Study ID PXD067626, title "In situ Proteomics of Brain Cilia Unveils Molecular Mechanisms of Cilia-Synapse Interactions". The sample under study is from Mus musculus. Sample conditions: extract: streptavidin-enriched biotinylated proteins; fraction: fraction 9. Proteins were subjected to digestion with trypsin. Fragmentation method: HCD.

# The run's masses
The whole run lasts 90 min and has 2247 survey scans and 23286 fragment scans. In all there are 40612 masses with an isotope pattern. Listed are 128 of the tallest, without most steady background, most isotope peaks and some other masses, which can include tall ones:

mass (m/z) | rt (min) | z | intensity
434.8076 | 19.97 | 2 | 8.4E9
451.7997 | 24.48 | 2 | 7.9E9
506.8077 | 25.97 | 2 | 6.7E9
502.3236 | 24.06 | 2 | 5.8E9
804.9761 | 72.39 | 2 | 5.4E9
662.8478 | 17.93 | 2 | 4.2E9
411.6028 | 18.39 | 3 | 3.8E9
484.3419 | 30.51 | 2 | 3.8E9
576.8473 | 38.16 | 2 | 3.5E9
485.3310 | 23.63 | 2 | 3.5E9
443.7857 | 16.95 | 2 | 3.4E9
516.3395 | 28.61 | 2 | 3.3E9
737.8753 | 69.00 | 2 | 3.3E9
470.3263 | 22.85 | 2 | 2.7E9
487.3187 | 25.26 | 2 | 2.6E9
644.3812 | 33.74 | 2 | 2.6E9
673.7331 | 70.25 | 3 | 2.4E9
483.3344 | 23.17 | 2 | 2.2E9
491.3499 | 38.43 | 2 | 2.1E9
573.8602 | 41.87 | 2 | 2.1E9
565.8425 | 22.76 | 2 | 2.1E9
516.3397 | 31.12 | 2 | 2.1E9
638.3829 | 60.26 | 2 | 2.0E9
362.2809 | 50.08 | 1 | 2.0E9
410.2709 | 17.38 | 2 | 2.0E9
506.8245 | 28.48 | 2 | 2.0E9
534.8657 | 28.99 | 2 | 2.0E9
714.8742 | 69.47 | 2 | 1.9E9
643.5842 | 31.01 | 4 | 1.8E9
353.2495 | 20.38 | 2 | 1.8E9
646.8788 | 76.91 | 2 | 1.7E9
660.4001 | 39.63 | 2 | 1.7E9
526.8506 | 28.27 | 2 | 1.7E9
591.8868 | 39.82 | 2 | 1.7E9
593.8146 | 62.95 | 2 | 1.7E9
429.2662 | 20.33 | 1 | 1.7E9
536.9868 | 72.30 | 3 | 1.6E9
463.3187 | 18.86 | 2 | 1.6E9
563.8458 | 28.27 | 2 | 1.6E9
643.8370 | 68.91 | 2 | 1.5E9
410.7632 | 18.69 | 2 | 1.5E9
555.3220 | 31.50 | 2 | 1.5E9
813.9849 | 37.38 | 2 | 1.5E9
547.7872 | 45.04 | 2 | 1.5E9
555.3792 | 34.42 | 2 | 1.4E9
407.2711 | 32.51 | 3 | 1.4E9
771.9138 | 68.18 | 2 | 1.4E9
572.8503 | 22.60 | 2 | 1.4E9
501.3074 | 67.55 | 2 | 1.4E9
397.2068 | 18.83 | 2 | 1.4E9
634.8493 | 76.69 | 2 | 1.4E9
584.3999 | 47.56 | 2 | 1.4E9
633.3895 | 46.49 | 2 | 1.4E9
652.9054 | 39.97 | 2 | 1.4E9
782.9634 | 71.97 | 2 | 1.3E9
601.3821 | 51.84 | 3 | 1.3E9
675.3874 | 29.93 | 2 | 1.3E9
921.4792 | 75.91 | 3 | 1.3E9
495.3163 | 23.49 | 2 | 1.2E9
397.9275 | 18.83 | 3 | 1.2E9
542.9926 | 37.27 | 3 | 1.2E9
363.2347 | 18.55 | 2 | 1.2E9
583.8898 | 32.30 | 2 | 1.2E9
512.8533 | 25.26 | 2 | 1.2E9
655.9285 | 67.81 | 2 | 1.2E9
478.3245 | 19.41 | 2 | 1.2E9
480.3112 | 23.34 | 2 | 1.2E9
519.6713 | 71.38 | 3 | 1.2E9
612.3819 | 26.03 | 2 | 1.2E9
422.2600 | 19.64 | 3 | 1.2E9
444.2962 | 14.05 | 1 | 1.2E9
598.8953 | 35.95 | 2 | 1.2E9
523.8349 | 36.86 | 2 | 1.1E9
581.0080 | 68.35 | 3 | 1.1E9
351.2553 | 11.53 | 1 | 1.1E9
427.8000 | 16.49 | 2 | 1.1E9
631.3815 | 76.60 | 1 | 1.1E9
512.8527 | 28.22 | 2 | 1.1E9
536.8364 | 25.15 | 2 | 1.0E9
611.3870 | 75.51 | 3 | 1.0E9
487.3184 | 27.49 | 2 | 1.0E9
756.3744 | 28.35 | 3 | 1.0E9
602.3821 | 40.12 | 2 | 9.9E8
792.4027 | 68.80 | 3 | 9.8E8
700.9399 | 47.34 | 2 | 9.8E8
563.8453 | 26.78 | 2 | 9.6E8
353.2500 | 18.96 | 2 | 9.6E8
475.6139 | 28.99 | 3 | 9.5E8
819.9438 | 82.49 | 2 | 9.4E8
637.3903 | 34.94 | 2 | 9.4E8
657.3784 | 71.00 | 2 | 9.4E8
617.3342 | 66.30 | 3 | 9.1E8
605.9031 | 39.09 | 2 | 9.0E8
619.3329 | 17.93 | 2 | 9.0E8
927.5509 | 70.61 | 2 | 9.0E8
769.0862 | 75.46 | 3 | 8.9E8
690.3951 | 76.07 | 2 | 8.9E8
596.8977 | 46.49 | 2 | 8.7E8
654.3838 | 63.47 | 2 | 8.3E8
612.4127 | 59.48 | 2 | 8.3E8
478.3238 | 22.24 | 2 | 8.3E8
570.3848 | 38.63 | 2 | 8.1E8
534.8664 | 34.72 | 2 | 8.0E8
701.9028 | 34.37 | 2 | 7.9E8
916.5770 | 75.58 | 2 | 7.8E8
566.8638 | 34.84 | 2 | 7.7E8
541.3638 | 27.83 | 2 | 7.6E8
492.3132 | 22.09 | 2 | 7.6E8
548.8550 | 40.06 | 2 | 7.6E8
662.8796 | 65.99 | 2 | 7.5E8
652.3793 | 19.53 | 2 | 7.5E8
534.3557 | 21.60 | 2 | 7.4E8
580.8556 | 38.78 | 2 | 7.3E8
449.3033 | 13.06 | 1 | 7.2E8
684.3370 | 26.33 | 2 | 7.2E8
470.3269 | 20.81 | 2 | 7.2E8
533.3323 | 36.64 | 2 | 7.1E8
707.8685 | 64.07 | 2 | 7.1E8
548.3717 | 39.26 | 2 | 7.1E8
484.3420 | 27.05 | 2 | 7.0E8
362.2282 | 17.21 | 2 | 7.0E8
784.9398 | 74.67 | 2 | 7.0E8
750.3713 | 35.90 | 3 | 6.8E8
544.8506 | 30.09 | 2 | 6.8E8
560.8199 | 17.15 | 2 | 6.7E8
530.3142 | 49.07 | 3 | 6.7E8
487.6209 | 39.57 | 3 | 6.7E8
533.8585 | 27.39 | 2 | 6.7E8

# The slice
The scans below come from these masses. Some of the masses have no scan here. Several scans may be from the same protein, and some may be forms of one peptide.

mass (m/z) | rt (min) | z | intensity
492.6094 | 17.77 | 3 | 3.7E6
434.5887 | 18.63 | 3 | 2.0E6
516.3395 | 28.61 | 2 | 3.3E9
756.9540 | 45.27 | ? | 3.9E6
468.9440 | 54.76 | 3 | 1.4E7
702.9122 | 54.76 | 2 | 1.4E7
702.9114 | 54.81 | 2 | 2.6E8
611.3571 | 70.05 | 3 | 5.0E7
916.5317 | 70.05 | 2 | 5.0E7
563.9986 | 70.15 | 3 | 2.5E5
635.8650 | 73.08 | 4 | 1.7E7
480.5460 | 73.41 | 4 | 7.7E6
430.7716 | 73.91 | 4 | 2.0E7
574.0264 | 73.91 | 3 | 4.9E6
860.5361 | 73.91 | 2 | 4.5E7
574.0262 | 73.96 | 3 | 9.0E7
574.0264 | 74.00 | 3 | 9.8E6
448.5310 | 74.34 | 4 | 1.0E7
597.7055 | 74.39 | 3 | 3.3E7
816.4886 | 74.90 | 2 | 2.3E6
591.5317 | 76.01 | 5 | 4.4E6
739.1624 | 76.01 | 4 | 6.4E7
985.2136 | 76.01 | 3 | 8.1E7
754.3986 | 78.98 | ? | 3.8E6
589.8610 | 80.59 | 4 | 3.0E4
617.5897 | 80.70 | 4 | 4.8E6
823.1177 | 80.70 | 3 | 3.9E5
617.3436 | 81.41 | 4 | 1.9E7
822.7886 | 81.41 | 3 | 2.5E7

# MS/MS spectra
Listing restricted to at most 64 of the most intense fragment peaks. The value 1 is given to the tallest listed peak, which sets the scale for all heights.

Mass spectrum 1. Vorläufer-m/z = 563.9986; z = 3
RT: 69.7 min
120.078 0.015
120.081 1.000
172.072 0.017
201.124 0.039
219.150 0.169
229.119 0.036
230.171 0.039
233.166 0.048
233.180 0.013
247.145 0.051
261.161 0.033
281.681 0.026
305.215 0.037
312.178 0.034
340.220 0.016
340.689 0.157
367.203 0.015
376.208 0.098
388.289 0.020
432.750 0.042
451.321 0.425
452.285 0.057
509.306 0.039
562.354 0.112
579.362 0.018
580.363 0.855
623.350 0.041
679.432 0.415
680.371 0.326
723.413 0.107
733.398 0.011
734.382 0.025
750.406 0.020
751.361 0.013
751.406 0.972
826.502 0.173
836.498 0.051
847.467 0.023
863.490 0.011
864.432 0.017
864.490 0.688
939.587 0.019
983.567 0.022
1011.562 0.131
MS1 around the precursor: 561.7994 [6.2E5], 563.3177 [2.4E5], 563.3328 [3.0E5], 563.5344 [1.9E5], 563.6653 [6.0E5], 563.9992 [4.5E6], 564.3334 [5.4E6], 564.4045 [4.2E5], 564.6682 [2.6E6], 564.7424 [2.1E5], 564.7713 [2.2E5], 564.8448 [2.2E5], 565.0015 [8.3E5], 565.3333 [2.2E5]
What each peak is:
y1+	451.321
y2+	580.363
y3+	679.432
y3++	340.220
y4+	826.502
y5+	939.587
b1+	452.285
b2+	509.306
b3+	623.350
b4+	680.371
b5+	751.406
b6+	864.490
b7+	1011.562
y2-H2O+	562.354
y2-H2O++	281.681
b5-H2O+	733.398
b5-NH3+	734.382
b6-NH3+	847.467
a5+	723.413
a6+	836.498
a7+	983.567
GN internal	172.072
VE-CO internal	201.124
FV-CO internal	219.150
VE internal	229.119
LF-CO internal	233.166
FV internal	247.145
LF internal	261.161
imm F	120.081
cleaved tag	305.215
Best hit: [TMTpro]-FGNGALFVEK[TMTpro] (prob. 0.99)

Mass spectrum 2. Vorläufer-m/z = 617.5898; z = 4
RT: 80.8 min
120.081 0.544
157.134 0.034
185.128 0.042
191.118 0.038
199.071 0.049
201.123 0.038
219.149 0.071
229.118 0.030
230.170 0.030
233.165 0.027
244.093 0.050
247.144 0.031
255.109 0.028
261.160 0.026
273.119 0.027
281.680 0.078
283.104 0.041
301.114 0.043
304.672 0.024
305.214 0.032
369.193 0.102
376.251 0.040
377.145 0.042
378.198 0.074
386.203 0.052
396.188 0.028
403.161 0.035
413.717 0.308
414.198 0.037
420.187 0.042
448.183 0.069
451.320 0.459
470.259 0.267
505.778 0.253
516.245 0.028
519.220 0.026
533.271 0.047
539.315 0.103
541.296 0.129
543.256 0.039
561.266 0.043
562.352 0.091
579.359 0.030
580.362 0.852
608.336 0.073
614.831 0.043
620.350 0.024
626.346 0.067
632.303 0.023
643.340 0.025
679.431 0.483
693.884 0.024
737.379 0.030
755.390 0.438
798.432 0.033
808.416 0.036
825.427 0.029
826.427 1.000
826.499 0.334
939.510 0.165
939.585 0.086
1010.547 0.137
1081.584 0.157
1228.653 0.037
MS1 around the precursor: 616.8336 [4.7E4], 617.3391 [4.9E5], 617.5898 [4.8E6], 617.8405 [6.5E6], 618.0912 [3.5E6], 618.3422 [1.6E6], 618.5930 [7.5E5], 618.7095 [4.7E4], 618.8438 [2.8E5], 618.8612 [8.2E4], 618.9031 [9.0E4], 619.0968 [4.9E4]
Relative to scan 1, the neutral mass is about 777.36 Da heavier. Shared peaks include that scan's y1+, y2+, y3+, y4+ and y5+.
What each peak is:
y1+	451.320
y2+	580.362
y3+	679.431
y4+	826.499
y5+	939.585
y9++	620.350
y10++	693.884
b1+	376.251
b2+	539.315
b3+	626.346
b4+	755.390
b5+	826.427
b6+	939.510
b7+	1010.547
b8+	1081.584
b9+	1228.653
y2-H2O+	562.352
y2-H2O++	281.680
b3-H2O+	608.336
b4-H2O+	737.379
b5-H2O+	808.416
a5+	798.432
AL-CO internal	157.134
AL internal	185.128
VE-CO internal	201.123
FV-CO internal	219.149
VE internal	229.118
LF-CO internal	233.165
N[Deamidated]GA internal	244.093
FV internal	247.144
LF internal	261.160
GN[Deamidated]GA internal	301.114
FGN[Deamidated]G internal	377.145
imm F	120.081
cleaved tag	305.214
Best hit: [TMTpro]-AYSEALAAFGN[Deamidated]GALFVEK[TMTpro] (prob. 0.95)

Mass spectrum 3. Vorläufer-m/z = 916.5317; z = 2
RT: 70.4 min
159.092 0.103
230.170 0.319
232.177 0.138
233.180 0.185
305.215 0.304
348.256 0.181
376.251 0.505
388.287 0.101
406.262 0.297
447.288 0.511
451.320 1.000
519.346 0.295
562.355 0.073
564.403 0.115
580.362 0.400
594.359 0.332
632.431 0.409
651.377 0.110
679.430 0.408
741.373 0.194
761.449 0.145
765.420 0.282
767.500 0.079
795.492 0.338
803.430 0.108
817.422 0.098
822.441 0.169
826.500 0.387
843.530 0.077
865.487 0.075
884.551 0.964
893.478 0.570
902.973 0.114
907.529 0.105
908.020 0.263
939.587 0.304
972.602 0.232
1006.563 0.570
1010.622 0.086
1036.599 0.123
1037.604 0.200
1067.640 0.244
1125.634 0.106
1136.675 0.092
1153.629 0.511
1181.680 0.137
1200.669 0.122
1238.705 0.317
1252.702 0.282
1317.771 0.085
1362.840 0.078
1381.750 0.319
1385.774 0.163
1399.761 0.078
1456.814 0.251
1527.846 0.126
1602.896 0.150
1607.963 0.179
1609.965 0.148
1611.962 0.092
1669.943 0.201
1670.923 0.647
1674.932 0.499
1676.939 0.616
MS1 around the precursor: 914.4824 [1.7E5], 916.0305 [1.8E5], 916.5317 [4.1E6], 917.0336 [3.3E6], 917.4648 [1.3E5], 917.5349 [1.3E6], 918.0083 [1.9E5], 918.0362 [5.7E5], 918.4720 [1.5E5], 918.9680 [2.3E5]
Against scan 1, the neutral mass is about 142.07 Da heavier. Shared peaks include that scan's y1+, y2+, y3+, y4+ and y5+. Shifted by that mass: that scan's b1+ to 594.359 (b3+ here), b2+ to 651.377 (b4+ here), b3+ to 765.420 (b5+ here), b4+ to 822.441 (b6+ here), b5+ to 893.478 (b7+ here).
What each peak is:
y1+	451.320
y2+	580.362
y3+	679.430
y4+	826.500
y5+	939.587
y6+	1010.622
y7+	1067.640
y8+	1181.680
y9+	1238.705
y10+	1385.774
y11+	1456.814
b1+	376.251
b2+	447.288
b3+	594.359
b4+	651.377
b5+	765.420
b6+	822.441
b7+	893.478
b8+	1006.563
b9+	1153.629
b10+	1252.702
b11+	1381.750
y2-H2O+	562.355
a1+	348.256
a7+	865.487
a9+	1125.634
parent-H2O++	907.529
parent-NH3++	908.020
cleaved tag	305.215
Best hit: [TMTpro]-AAFGNGALFVEK[TMTpro] (prob. 0.99)

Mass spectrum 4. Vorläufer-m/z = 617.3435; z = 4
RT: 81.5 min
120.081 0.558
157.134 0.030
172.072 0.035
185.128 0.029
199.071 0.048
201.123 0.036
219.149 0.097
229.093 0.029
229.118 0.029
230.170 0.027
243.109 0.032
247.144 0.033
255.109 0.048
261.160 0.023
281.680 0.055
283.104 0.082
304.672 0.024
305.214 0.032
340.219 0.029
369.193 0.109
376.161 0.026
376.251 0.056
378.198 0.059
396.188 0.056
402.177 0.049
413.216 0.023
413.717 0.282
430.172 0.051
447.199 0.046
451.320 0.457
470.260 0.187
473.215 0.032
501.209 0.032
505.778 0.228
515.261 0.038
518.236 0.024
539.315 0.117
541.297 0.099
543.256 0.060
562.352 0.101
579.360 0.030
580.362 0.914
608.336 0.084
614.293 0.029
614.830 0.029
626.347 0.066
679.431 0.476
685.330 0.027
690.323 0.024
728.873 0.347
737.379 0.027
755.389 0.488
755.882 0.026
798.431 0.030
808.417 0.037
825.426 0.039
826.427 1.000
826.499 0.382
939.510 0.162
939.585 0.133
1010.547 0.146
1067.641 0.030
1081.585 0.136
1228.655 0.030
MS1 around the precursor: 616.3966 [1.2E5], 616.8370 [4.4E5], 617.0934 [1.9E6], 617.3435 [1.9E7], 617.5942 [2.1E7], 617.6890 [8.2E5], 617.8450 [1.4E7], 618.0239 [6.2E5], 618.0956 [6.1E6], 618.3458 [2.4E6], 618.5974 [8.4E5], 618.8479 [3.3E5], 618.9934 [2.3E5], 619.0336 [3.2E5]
Relative to scan 2, the neutral mass is about 0.99 Da lighter. Recurring here: that scan's b7+, b8+, b9+, y1+, y2+, y3+, y4+ and y5+.
What each peak is:
y1+	451.320
y2+	580.362
y3+	679.431
y3++	340.219
y4+	826.499
y5+	939.585
y7+	1067.641
b1+	376.251
b2+	539.315
b3+	626.347
b4+	755.389
b5+	826.427
b6+	939.510
b7+	1010.547
b8+	1081.585
b9+	1228.655
y2-H2O+	562.352
y2-H2O++	281.680
b3-H2O+	608.336
b4-H2O+	737.379
b5-H2O+	808.417
a5+	798.431
AL-CO internal	157.134
GN internal	172.072
AL internal	185.128
VE-CO internal	201.123
FV-CO internal	219.149
GNG internal	229.093
VE internal	229.118
NGA internal	243.109
FV internal	247.144
LF internal	261.160
FGNG internal	376.161
imm F	120.081
cleaved tag	305.214
Best hit: [TMTpro]-AYSEALAAFGNGALFVEK[TMTpro] (prob. 0.99)

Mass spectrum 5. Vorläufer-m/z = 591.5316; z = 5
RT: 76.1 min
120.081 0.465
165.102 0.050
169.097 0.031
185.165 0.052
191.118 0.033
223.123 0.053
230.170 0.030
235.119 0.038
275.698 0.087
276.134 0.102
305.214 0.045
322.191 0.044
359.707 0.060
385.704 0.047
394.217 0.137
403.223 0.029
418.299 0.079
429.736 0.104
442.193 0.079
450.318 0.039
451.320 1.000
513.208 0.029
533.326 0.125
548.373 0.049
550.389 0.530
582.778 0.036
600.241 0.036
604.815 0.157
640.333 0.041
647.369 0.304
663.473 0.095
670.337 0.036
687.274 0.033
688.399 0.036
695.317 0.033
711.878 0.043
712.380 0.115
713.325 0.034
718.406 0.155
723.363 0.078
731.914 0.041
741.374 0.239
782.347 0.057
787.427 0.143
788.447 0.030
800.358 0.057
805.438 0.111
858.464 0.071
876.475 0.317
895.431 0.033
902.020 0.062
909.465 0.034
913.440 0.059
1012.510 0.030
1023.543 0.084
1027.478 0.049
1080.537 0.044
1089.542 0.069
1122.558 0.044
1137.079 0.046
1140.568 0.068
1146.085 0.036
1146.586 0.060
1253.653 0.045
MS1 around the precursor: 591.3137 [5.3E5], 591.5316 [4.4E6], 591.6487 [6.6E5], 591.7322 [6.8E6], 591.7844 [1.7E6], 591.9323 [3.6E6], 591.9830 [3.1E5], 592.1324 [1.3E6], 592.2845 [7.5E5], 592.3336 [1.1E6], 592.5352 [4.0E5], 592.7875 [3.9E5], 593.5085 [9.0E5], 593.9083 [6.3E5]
What each peak is:
y1+	451.320
y2+	550.389
y2++	275.698
y3+	663.473
y9++	688.399
y10++	731.914
y14++	902.020
b1+	418.299
b2+	533.326
b3+	647.369
b4+	718.406
b5+	805.438
b6+	876.475
b7+	1023.543
b18++	1089.542
b19++	1146.085
b5-H2O+	787.427
b6-H2O+	858.464
b18-H2O++	1080.537
b19-H2O++	1137.079
PH internal	235.119
FQ internal	276.134
PHYD internal	513.208
PHYDS internal	600.241
PHYDSL internal	713.325
imm F	120.081
cleaved tag	305.214
b19++ isotope	1146.586
Best hit: [TMTpro]-LDNASAFQGAVISPHYDSLLVK[TMTpro] (prob. 0.99)

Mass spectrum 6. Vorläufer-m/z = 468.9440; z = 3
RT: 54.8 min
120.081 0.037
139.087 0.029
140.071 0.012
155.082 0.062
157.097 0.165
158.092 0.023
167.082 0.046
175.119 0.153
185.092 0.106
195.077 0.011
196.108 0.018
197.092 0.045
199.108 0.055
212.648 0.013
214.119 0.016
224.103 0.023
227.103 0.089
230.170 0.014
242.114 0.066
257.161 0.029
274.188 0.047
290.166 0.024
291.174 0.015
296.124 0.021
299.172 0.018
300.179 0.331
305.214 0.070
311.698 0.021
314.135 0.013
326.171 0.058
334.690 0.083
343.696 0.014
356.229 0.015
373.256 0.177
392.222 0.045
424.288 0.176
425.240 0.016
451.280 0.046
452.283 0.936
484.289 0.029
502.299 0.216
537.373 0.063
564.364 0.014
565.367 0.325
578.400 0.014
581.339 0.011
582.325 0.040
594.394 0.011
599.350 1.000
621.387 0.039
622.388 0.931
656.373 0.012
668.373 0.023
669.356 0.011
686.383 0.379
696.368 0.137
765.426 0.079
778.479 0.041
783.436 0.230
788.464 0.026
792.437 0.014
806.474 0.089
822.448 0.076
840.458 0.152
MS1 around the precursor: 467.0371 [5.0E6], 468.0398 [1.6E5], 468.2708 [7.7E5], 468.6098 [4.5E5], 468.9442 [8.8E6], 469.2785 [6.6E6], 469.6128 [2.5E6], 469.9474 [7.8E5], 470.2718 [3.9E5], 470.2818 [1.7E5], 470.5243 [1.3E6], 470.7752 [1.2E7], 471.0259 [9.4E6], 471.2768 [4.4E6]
What each peak is:
y1+	175.119
y2+	274.188
y3+	373.256
y4+	502.299
y5+	599.350
y5++	300.179
y6+	686.383
y6++	343.696
y7+	783.436
y7++	392.222
y8+	840.458
b1+	452.283
b2+	565.367
b3+	622.388
b5+	806.474
y1-NH3+	158.092
y2-NH3+	257.161
y3-NH3+	356.229
y4-H2O+	484.289
y5-H2O+	581.339
y5-NH3+	582.325
y5-H2O++	291.174
y6-H2O+	668.373
y6-NH3+	669.356
y6-H2O++	334.690
y7-H2O+	765.426
y8-H2O+	822.448
b5-H2O+	788.464
a1+	424.288
a2+	537.373
a3+	594.394
a5+	778.479
GP internal	155.082
PS-CO internal	157.097
PS-H2O internal	167.082
PS internal	185.092
PE-CO internal	199.108
GPS-H2O internal	224.103
PE internal	227.103
GPS internal	242.114
SPE-H2O internal	296.124
SPE internal	314.135
PEV internal	326.171
PEVV internal	425.240
imm F	120.081
cleaved tag	305.214
Best hit: [TMTpro]-FIGPSPEVVR (prob. 0.99)

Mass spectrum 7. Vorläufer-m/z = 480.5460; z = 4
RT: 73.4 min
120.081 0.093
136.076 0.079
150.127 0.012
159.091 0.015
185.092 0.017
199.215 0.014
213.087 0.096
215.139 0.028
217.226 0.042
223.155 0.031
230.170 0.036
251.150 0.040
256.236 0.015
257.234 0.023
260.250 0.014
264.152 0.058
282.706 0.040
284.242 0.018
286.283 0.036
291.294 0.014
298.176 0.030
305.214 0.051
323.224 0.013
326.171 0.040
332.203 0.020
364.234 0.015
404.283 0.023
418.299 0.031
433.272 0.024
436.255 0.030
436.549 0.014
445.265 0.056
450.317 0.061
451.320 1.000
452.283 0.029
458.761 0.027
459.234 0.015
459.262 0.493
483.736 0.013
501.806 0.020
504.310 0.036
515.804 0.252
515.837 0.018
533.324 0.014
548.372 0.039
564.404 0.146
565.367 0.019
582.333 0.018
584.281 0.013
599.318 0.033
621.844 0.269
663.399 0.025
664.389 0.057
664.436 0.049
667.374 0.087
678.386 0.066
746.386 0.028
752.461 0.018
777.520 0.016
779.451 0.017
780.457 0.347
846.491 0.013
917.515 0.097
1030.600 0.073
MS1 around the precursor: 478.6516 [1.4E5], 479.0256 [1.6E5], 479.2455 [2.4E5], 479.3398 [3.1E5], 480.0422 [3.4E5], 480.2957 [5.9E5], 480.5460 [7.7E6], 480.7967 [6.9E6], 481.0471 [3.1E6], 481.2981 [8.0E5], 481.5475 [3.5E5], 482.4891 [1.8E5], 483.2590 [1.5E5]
What each peak is:
y1+	451.320
y2+	564.404
y2++	282.706
b1+	433.272
b2+	504.310
b3+	667.374
b4+	780.457
b5+	917.515
b5++	459.262
b6+	1030.600
b6++	515.804
b8++	621.844
b9++	678.386
a4+	752.461
PD-CO internal	185.092
PD internal	213.087
LH-CO internal	223.155
LH internal	251.150
IPD internal	326.171
LHI internal	364.234
imm Y	136.076
cleaved tag	305.214
Best hit: [TMTpro]-QAYLHIPDIIK[TMTpro] (prob. 0.99)

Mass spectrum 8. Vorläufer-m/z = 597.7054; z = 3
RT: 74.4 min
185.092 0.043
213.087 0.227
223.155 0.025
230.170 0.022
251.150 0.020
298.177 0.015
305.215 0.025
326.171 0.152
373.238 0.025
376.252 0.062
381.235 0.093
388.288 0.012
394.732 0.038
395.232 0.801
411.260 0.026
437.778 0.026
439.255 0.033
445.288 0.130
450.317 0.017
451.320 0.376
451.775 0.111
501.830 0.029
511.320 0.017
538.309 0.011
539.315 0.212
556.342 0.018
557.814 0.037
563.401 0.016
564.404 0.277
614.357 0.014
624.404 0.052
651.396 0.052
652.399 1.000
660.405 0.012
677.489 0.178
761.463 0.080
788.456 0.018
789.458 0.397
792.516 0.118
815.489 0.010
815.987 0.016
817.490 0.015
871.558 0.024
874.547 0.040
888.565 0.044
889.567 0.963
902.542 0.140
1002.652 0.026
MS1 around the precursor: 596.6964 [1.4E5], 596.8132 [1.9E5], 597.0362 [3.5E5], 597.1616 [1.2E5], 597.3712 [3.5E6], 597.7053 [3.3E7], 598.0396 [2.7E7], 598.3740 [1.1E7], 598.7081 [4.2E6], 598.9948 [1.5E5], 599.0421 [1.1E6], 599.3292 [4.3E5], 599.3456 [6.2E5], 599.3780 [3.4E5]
Relative to scan 7, this peptide measures about 128.06 Da lighter. Shared peaks include that scan's y1+ and y2+. Moved by the same mass, divided by the ion's charge: scan 7's b2+ to 376.252 (b1+ here), b3+ to 539.315 (b2+ here), b4+ to 652.399 (b3+ here), b5+ to 789.458 (b4+ here), b5++ to 395.232 (b4++ here).
What each peak is:
y1+	451.320
y2+	564.404
y3+	677.489
y4+	792.516
y5+	889.567
y5++	445.288
y6+	1002.652
y6++	501.830
b1+	376.252
b2+	539.315
b3+	652.399
b4+	789.458
b4++	395.232
b5+	902.542
b5++	451.775
b7++	557.814
b8++	614.357
y5-H2O+	871.558
a2+	511.320
a3+	624.404
a4+	761.463
a5+	874.547
PD-CO internal	185.092
PD internal	213.087
LH-CO internal	223.155
LH internal	251.150
IPD internal	326.171
IPDI internal	439.255
cleaved tag	305.215
Best hit: [TMTpro]-AYLHIPDIIK[TMTpro] (prob. 0.99)

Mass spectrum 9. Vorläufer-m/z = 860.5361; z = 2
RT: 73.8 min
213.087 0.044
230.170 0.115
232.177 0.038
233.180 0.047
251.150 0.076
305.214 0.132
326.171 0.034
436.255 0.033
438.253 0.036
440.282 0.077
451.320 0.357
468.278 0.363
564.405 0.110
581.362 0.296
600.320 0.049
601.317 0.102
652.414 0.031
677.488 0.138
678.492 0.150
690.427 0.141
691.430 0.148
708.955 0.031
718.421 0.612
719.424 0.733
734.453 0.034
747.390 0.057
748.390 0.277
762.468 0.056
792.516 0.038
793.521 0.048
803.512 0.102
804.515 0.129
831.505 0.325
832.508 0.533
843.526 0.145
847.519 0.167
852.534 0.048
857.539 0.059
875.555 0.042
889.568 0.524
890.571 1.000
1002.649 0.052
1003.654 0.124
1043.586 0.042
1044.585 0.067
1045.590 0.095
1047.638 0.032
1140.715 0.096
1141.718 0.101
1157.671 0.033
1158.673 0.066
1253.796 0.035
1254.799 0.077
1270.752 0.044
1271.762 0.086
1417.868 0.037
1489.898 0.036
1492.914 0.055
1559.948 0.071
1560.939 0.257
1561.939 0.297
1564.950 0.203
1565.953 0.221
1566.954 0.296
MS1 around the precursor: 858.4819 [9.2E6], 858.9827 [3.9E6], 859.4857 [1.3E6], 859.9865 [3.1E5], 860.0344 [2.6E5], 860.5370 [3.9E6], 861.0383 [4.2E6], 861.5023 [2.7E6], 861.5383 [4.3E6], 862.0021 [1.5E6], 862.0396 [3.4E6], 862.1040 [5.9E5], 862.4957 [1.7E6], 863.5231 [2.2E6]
Relative to scan 8, the neutral mass is about 71.04 Da lighter. Shared peaks include that scan's y1+, y2+, y3+, y4+, y5+ and y6+. Shifted by that mass: scan 8's b2+ to 468.278 (b1+ here), b3+ to 581.362 (b2+ here), b4+ to 718.421 (b3+ here), b5+ to 831.505 (b4+ here).
What each peak is:
y1+	451.320
y2+	564.405
y3+	677.488
y4+	792.516
y5+	889.568
y6+	1002.649
b1+	468.278
b2+	581.362
b3+	718.421
b4+	831.505
b6+	1043.586
a1+	440.282
a3+	690.427
a4+	803.512
IPD internal	326.171
cleaved tag	305.214
Best hit: [TMTpro]-YLHIPDIIK[TMTpro] (prob. 0.99)

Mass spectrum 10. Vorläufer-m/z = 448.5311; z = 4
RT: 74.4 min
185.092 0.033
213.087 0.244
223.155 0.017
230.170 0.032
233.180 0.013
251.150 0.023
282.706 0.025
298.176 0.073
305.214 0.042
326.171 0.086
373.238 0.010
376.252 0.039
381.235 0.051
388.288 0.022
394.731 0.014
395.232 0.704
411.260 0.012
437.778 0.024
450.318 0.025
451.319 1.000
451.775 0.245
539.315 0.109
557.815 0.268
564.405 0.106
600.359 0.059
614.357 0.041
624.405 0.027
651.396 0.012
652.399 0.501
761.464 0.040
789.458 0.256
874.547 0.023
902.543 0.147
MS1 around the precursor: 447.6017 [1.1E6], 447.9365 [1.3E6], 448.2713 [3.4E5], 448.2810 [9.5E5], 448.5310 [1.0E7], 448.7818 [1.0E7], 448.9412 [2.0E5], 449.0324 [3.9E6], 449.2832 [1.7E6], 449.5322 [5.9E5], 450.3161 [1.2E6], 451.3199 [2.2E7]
Same neutral mass as scan 8, in a different charge state and at about the same time. Recurring here: scan 8's b4+, b4++, b5+, b5++, b7++, b8++, y1+ and y2+.
What each peak is:
y1+	451.319
y2+	564.405
y2++	282.706
b1+	376.252
b2+	539.315
b3+	652.399
b4+	789.458
b4++	395.232
b5+	902.543
b5++	451.775
b7++	557.815
b8++	614.357
a3+	624.405
a4+	761.464
a5+	874.547
PD-CO internal	185.092
PD internal	213.087
LH-CO internal	223.155
LH internal	251.150
IPD internal	326.171
cleaved tag	305.214
Best hit: [TMTpro]-AYLHIPDIIK[TMTpro] (prob. 0.99)

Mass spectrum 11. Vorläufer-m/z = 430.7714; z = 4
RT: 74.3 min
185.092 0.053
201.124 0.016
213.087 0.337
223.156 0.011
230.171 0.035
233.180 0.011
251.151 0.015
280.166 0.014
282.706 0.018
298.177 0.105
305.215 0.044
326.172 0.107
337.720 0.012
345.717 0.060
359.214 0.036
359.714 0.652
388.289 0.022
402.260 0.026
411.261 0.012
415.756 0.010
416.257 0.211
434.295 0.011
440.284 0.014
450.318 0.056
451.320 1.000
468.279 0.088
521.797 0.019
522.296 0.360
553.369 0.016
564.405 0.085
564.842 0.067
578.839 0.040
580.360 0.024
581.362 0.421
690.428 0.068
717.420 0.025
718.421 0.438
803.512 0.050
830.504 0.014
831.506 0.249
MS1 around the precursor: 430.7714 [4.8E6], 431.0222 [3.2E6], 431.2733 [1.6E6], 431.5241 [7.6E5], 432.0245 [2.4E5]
The same neutral mass as scan 9, in a different charge state and at about the same time. The peaks in common include that scan's b1+, b2+, b3+, b4+, y1+ and y2+.
What each peak is:
y1+	451.320
y2+	564.405
y2++	282.706
b1+	468.279
b2+	581.362
b3+	718.421
b3++	359.714
b4+	831.506
b4++	416.257
b6++	522.296
b7++	578.839
y1-NH3+	434.295
a1+	440.284
a2+	553.369
a3+	690.428
a4+	803.512
PD-CO internal	185.092
PD internal	213.087
LH-CO internal	223.156
LH internal	251.151
IPD internal	326.172
cleaved tag	305.215
Best hit: [TMTpro]-YLHIPDIIK[TMTpro] (prob. 0.99)

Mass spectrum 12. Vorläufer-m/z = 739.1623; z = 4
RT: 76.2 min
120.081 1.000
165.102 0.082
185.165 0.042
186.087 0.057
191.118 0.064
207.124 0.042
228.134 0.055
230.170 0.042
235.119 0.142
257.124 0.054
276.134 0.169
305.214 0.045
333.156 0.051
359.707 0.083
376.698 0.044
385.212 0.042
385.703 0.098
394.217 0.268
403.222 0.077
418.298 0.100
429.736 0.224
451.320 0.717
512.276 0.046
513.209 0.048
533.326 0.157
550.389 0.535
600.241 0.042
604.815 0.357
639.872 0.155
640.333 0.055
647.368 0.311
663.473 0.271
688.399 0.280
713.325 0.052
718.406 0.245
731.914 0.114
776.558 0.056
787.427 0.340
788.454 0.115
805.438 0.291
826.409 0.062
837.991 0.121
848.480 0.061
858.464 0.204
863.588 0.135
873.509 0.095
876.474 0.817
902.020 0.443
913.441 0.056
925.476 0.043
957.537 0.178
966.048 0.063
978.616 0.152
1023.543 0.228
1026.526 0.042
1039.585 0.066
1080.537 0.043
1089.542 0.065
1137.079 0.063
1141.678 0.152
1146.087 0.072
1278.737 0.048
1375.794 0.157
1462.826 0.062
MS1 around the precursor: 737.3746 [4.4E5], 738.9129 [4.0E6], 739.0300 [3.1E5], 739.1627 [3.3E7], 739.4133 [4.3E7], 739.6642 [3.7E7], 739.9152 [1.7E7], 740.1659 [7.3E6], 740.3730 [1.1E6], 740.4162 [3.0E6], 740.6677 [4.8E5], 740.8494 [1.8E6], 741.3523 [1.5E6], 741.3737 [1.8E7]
The same neutral mass as scan 5, at another charge and at about the same time. Recurring here: scan 5's b18++, b19++, y1+, y2+, y3+, y9++, y10++ and y14++.
What each peak is:
y1+	451.320
y2+	550.389
y3+	663.473
y4+	776.558
y5+	863.588
y6+	978.616
y7+	1141.678
y8+	1278.737
y8++	639.872
y9+	1375.794
y9++	688.399
y10+	1462.826
y10++	731.914
y11++	788.454
y12++	837.991
y13++	873.509
y14++	902.020
y15++	966.048
y16++	1039.585
b1+	418.298
b2+	533.326
b3+	647.368
b4+	718.406
b5+	805.438
b6+	876.474
b7+	1023.543
b18++	1089.542
b19++	1146.087
y15-NH3++	957.537
b5-H2O+	787.427
b6-H2O+	858.464
b18-H2O++	1080.537
b19-H2O++	1137.079
a6+	848.480
NA internal	186.087
PH-CO internal	207.124
GAV internal	228.134
PH internal	235.119
QGA internal	257.124
FQ internal	276.134
FQG internal	333.156
PHYD internal	513.209
PHYDS internal	600.241
PHYDSL internal	713.325
imm F	120.081
cleaved tag	305.214
Best hit: [TMTpro]-LDNASAFQGAVISPHYDSLLVK[TMTpro] (prob. 0.99)

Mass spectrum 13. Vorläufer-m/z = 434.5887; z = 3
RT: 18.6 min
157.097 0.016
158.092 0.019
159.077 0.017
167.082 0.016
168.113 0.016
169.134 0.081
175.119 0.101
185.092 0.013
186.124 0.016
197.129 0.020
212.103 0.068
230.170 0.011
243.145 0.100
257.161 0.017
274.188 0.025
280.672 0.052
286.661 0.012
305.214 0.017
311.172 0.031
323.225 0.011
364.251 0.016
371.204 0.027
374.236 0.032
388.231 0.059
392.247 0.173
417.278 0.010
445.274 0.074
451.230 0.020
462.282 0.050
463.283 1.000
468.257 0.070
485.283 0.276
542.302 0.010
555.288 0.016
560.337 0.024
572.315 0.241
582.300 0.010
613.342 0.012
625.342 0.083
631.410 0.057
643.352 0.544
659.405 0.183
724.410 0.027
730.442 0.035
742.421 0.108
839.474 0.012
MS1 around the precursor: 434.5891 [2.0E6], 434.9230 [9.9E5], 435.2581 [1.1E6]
What each peak is:
y1+	175.119
y2+	274.188
y3+	388.231
y4+	485.283
y4++	243.145
y5+	572.315
y5++	286.661
y6+	643.352
y7+	742.421
y8+	839.474
b1+	392.247
b2+	463.283
b3+	560.337
b4+	659.405
b5+	730.442
y1-NH3+	158.092
y2-NH3+	257.161
y3-NH3+	371.204
y4-NH3+	468.257
y5-NH3+	555.288
y6-H2O+	625.342
y7-H2O+	724.410
b2-H2O+	445.274
a1+	364.251
a4+	631.410
SP-CO internal	157.097
AS internal	159.077
SP-H2O internal	167.082
PV-CO internal	169.134
SP internal	185.092
PV internal	197.129
PN internal	212.103
PNV internal	311.172
cleaved tag	305.214
Best hit: [TMTpro]-SAPVASPNVR (prob. 0.99)

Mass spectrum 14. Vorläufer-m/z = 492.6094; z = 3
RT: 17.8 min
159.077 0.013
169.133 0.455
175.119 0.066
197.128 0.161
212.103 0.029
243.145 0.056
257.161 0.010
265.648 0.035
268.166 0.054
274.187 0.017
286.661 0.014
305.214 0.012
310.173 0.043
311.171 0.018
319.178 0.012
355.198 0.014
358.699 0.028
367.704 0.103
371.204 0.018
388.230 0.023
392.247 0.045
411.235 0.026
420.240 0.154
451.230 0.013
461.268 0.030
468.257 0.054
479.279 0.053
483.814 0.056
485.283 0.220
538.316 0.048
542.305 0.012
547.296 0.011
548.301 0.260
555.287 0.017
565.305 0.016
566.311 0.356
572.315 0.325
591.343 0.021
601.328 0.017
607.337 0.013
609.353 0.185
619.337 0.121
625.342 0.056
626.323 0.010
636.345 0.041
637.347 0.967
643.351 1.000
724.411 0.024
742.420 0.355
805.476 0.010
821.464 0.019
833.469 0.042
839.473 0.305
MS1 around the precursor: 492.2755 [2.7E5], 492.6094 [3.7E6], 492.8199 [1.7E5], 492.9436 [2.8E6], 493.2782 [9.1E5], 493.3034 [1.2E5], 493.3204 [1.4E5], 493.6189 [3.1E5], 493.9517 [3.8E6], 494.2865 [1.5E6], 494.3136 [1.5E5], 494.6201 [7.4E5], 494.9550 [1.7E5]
Relative to scan 13, this peptide measures about 174.06 Da heavier. Shared peaks include scan 13's y3+, y4+, y4++, y5+, y5++, y6+, y7+ and y8+. Shifted by that mass: scan 13's b2+ to 637.347 (b4+ here), b4+ to 833.469 (b6+ here).
What each peak is:
y1+	175.119
y2+	274.187
y3+	388.230
y4+	485.283
y4++	243.145
y5+	572.315
y5++	286.661
y6+	643.351
y7+	742.420
y8+	839.473
y8++	420.240
b1+	392.247
b2+	479.279
b3+	566.311
b4+	637.347
b6+	833.469
y2-NH3+	257.161
y3-NH3+	371.204
y4-NH3+	468.257
y5-NH3+	555.287
y6-H2O+	625.342
y6-NH3+	626.323
y7-H2O+	724.411
y8-H2O+	821.464
y8-H2O++	411.235
b2-H2O+	461.268
b3-H2O+	548.301
b4-H2O+	619.337
a3+	538.316
a4+	609.353
a6+	805.476
SA internal	159.077
PV-CO internal	169.133
PV internal	197.128
PN internal	212.103
APV internal	268.166
PNV internal	311.171
SAPV internal	355.198
cleaved tag	305.214
Best hit: [TMTpro]-SSSAPVASPNVR (prob. 0.99)

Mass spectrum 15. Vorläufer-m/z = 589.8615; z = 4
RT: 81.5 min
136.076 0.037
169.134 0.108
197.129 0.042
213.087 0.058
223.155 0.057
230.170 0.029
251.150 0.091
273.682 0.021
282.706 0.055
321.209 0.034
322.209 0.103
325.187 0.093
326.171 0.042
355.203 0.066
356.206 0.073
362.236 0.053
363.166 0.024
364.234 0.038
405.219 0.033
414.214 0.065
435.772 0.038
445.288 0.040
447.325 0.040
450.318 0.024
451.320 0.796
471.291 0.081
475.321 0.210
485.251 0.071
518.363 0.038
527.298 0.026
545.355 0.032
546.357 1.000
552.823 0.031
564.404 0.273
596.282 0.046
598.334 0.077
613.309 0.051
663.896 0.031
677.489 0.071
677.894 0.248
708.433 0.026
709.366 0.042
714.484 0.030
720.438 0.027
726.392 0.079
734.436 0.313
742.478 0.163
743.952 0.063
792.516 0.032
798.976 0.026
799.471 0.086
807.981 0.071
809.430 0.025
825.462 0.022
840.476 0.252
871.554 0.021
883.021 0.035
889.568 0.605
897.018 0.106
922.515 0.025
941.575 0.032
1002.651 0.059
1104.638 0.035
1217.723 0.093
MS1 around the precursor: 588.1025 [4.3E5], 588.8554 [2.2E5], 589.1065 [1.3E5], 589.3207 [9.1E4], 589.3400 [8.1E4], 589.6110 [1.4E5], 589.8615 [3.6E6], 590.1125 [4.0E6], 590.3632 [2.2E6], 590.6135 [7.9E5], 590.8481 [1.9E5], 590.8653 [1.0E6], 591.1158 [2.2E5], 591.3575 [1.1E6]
Compared with scan 7, this peptide measures about 437.26 Da heavier. Recurring here: scan 7's y1+, y2+ and y2++. Moved by the same mass, divided by the ion's charge: scan 7's b2+ to 941.575 (b7+ here), b3+ to 1104.638 (b8+ here), b4+ to 1217.723 (b9+ here), b5++ to 677.894 (b10++ here), b6++ to 734.436 (b11++ here).
What each peak is:
y1+	451.320
y2+	564.404
y2++	282.706
y3+	677.489
y4+	792.516
y5+	889.568
y5++	445.288
y6+	1002.651
y9++	708.433
y10++	743.952
y11++	807.981
b1+	362.236
b2+	475.321
b3+	546.357
b5+	742.478
b7+	941.575
b8+	1104.638
b9+	1217.723
b10++	677.894
b11++	734.436
b13++	840.476
b14++	897.018
y5-H2O+	871.554
y11-H2O++	798.976
y11-NH3++	799.471
a2+	447.325
a3+	518.363
a5+	714.484
PV-CO internal	169.134
PV internal	197.129
PD internal	213.087
LH-CO internal	223.155
LH internal	251.150
PVQ internal	325.187
IPD internal	326.171
QAY internal	363.166
LHI internal	364.234
YLH internal	414.214
AYLH internal	485.251
YLHI internal	527.298
imm Y	136.076
Best hit: [TMTpro]-GLAPVQAYLHIPDIIK[TMTpro] (prob. 0.99)

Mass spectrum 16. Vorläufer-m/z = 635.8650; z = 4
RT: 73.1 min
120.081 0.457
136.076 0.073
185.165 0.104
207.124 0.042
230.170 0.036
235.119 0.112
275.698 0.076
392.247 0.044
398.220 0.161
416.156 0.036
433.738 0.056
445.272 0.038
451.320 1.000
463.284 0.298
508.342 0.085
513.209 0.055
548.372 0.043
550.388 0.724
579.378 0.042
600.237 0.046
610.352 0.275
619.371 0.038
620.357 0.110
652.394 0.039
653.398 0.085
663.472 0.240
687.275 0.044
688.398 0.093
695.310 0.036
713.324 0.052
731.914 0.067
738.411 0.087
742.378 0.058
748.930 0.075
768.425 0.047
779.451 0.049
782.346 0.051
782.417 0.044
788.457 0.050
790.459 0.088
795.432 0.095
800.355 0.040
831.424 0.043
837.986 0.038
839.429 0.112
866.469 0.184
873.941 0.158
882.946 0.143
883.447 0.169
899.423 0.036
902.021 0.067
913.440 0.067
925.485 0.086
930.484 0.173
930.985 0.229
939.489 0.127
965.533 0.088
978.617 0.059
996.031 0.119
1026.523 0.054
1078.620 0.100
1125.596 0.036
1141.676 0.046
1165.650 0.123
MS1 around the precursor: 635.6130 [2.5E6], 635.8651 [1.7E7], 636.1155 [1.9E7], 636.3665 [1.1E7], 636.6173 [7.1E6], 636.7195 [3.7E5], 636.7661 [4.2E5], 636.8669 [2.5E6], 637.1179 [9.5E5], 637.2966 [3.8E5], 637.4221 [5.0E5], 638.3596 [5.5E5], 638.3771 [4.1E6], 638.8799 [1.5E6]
Compared with scan 12, the neutral mass is about 413.19 Da lighter. Shared peaks include scan 12's y3+, y6+, y7+, y9++, y10++, y11++, y12++ and y14++. Moved by the same mass, divided by the ion's charge: scan 12's b5+ to 392.247 (b1+ here), b6+ to 463.284 (b2+ here), b7+ to 610.352 (b3+ here), b18++ to 882.946 (b14++ here), b19++ to 939.489 (b15++ here).
What each peak is:
y1+	451.320
y2+	550.388
y2++	275.698
y3+	663.472
y6+	978.617
y7+	1141.676
y9++	688.398
y10++	731.914
y11++	788.457
y12++	837.986
y14++	902.021
b1+	392.247
b2+	463.284
b3+	610.352
b4+	738.411
b5+	795.432
b6+	866.469
b7+	965.533
b8+	1078.620
b9+	1165.650
b13++	839.429
b14++	882.946
b15++	939.489
b16++	996.031
y11-H2O++	779.451
b2-H2O+	445.272
b14-H2O++	873.941
b15-H2O++	930.484
PH-CO internal	207.124
PH internal	235.119
HYD internal	416.156
PHYD internal	513.209
PHYDS internal	600.237
PHYDSL internal	713.324
imm F	120.081
imm Y	136.076
b14++ isotope	883.447
b15-H2O++ isotope	930.985
Best hit: [TMTpro]-SAFQGAVISPHYDSLLVK[TMTpro] (prob. 0.99)

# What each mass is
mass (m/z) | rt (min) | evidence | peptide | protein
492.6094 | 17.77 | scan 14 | [TMTpro]-SSSAPVASPNVR | Pc
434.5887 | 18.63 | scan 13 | [TMTpro]-SAPVASPNVR | Pc
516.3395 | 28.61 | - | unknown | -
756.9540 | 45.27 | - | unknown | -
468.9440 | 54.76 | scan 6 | [TMTpro]-FIGPSPEVVR | Pc
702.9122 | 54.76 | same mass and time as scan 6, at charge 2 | [TMTpro]-FIGPSPEVVR | Pc
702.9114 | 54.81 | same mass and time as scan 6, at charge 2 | [TMTpro]-FIGPSPEVVR | Pc
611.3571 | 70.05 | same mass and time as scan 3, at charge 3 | [TMTpro]-AAFGNGALFVEK[TMTpro] | Pc
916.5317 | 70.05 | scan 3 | [TMTpro]-AAFGNGALFVEK[TMTpro] | Pc
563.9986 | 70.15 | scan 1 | [TMTpro]-FGNGALFVEK[TMTpro] | Pc
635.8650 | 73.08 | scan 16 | [TMTpro]-SAFQGAVISPHYDSLLVK[TMTpro] | Pc
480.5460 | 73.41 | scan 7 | [TMTpro]-QAYLHIPDIIK[TMTpro] | Pc
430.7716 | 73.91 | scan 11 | [TMTpro]-YLHIPDIIK[TMTpro] | Pc
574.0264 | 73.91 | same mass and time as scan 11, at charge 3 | [TMTpro]-YLHIPDIIK[TMTpro] | Pc
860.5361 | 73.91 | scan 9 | [TMTpro]-YLHIPDIIK[TMTpro] | Pc
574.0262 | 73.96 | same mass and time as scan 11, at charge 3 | [TMTpro]-YLHIPDIIK[TMTpro] | Pc
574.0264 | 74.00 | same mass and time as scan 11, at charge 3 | [TMTpro]-YLHIPDIIK[TMTpro] | Pc
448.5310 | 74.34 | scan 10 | [TMTpro]-AYLHIPDIIK[TMTpro] | Pc
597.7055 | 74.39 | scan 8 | [TMTpro]-AYLHIPDIIK[TMTpro] | Pc
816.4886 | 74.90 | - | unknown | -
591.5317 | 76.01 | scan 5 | [TMTpro]-LDNASAFQGAVISPHYDSLLVK[TMTpro] | Pc
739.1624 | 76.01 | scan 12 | [TMTpro]-LDNASAFQGAVISPHYDSLLVK[TMTpro] | Pc
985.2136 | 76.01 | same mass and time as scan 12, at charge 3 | [TMTpro]-LDNASAFQGAVISPHYDSLLVK[TMTpro] | Pc
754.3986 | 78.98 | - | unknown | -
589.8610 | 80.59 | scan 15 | [TMTpro]-GLAPVQAYLHIPDIIK[TMTpro] | Pc
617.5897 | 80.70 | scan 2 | [TMTpro]-AYSEALAAFGN[Deamidated]GALFVEK[TMTpro] | Pc
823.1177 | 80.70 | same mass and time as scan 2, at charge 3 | [TMTpro]-AYSEALAAFGN[Deamidated]GALFVEK[TMTpro] | Pc
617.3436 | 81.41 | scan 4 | [TMTpro]-AYSEALAAFGNGALFVEK[TMTpro] | Pc
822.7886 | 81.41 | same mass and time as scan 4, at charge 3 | [TMTpro]-AYSEALAAFGNGALFVEK[TMTpro] | Pc

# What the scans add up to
- Scans 1, 2, 3, 4, 5, 6, 7, 8, 9, 10, 11, 12, 13, 14, 15 and 16: 12 peptides of Pyruvate carboxylase, mitochondrial (Pc, Q05920). These scans cover residues 19-30, 89-104, 138-147, 220-237 and 407-428 of its 1178 residues.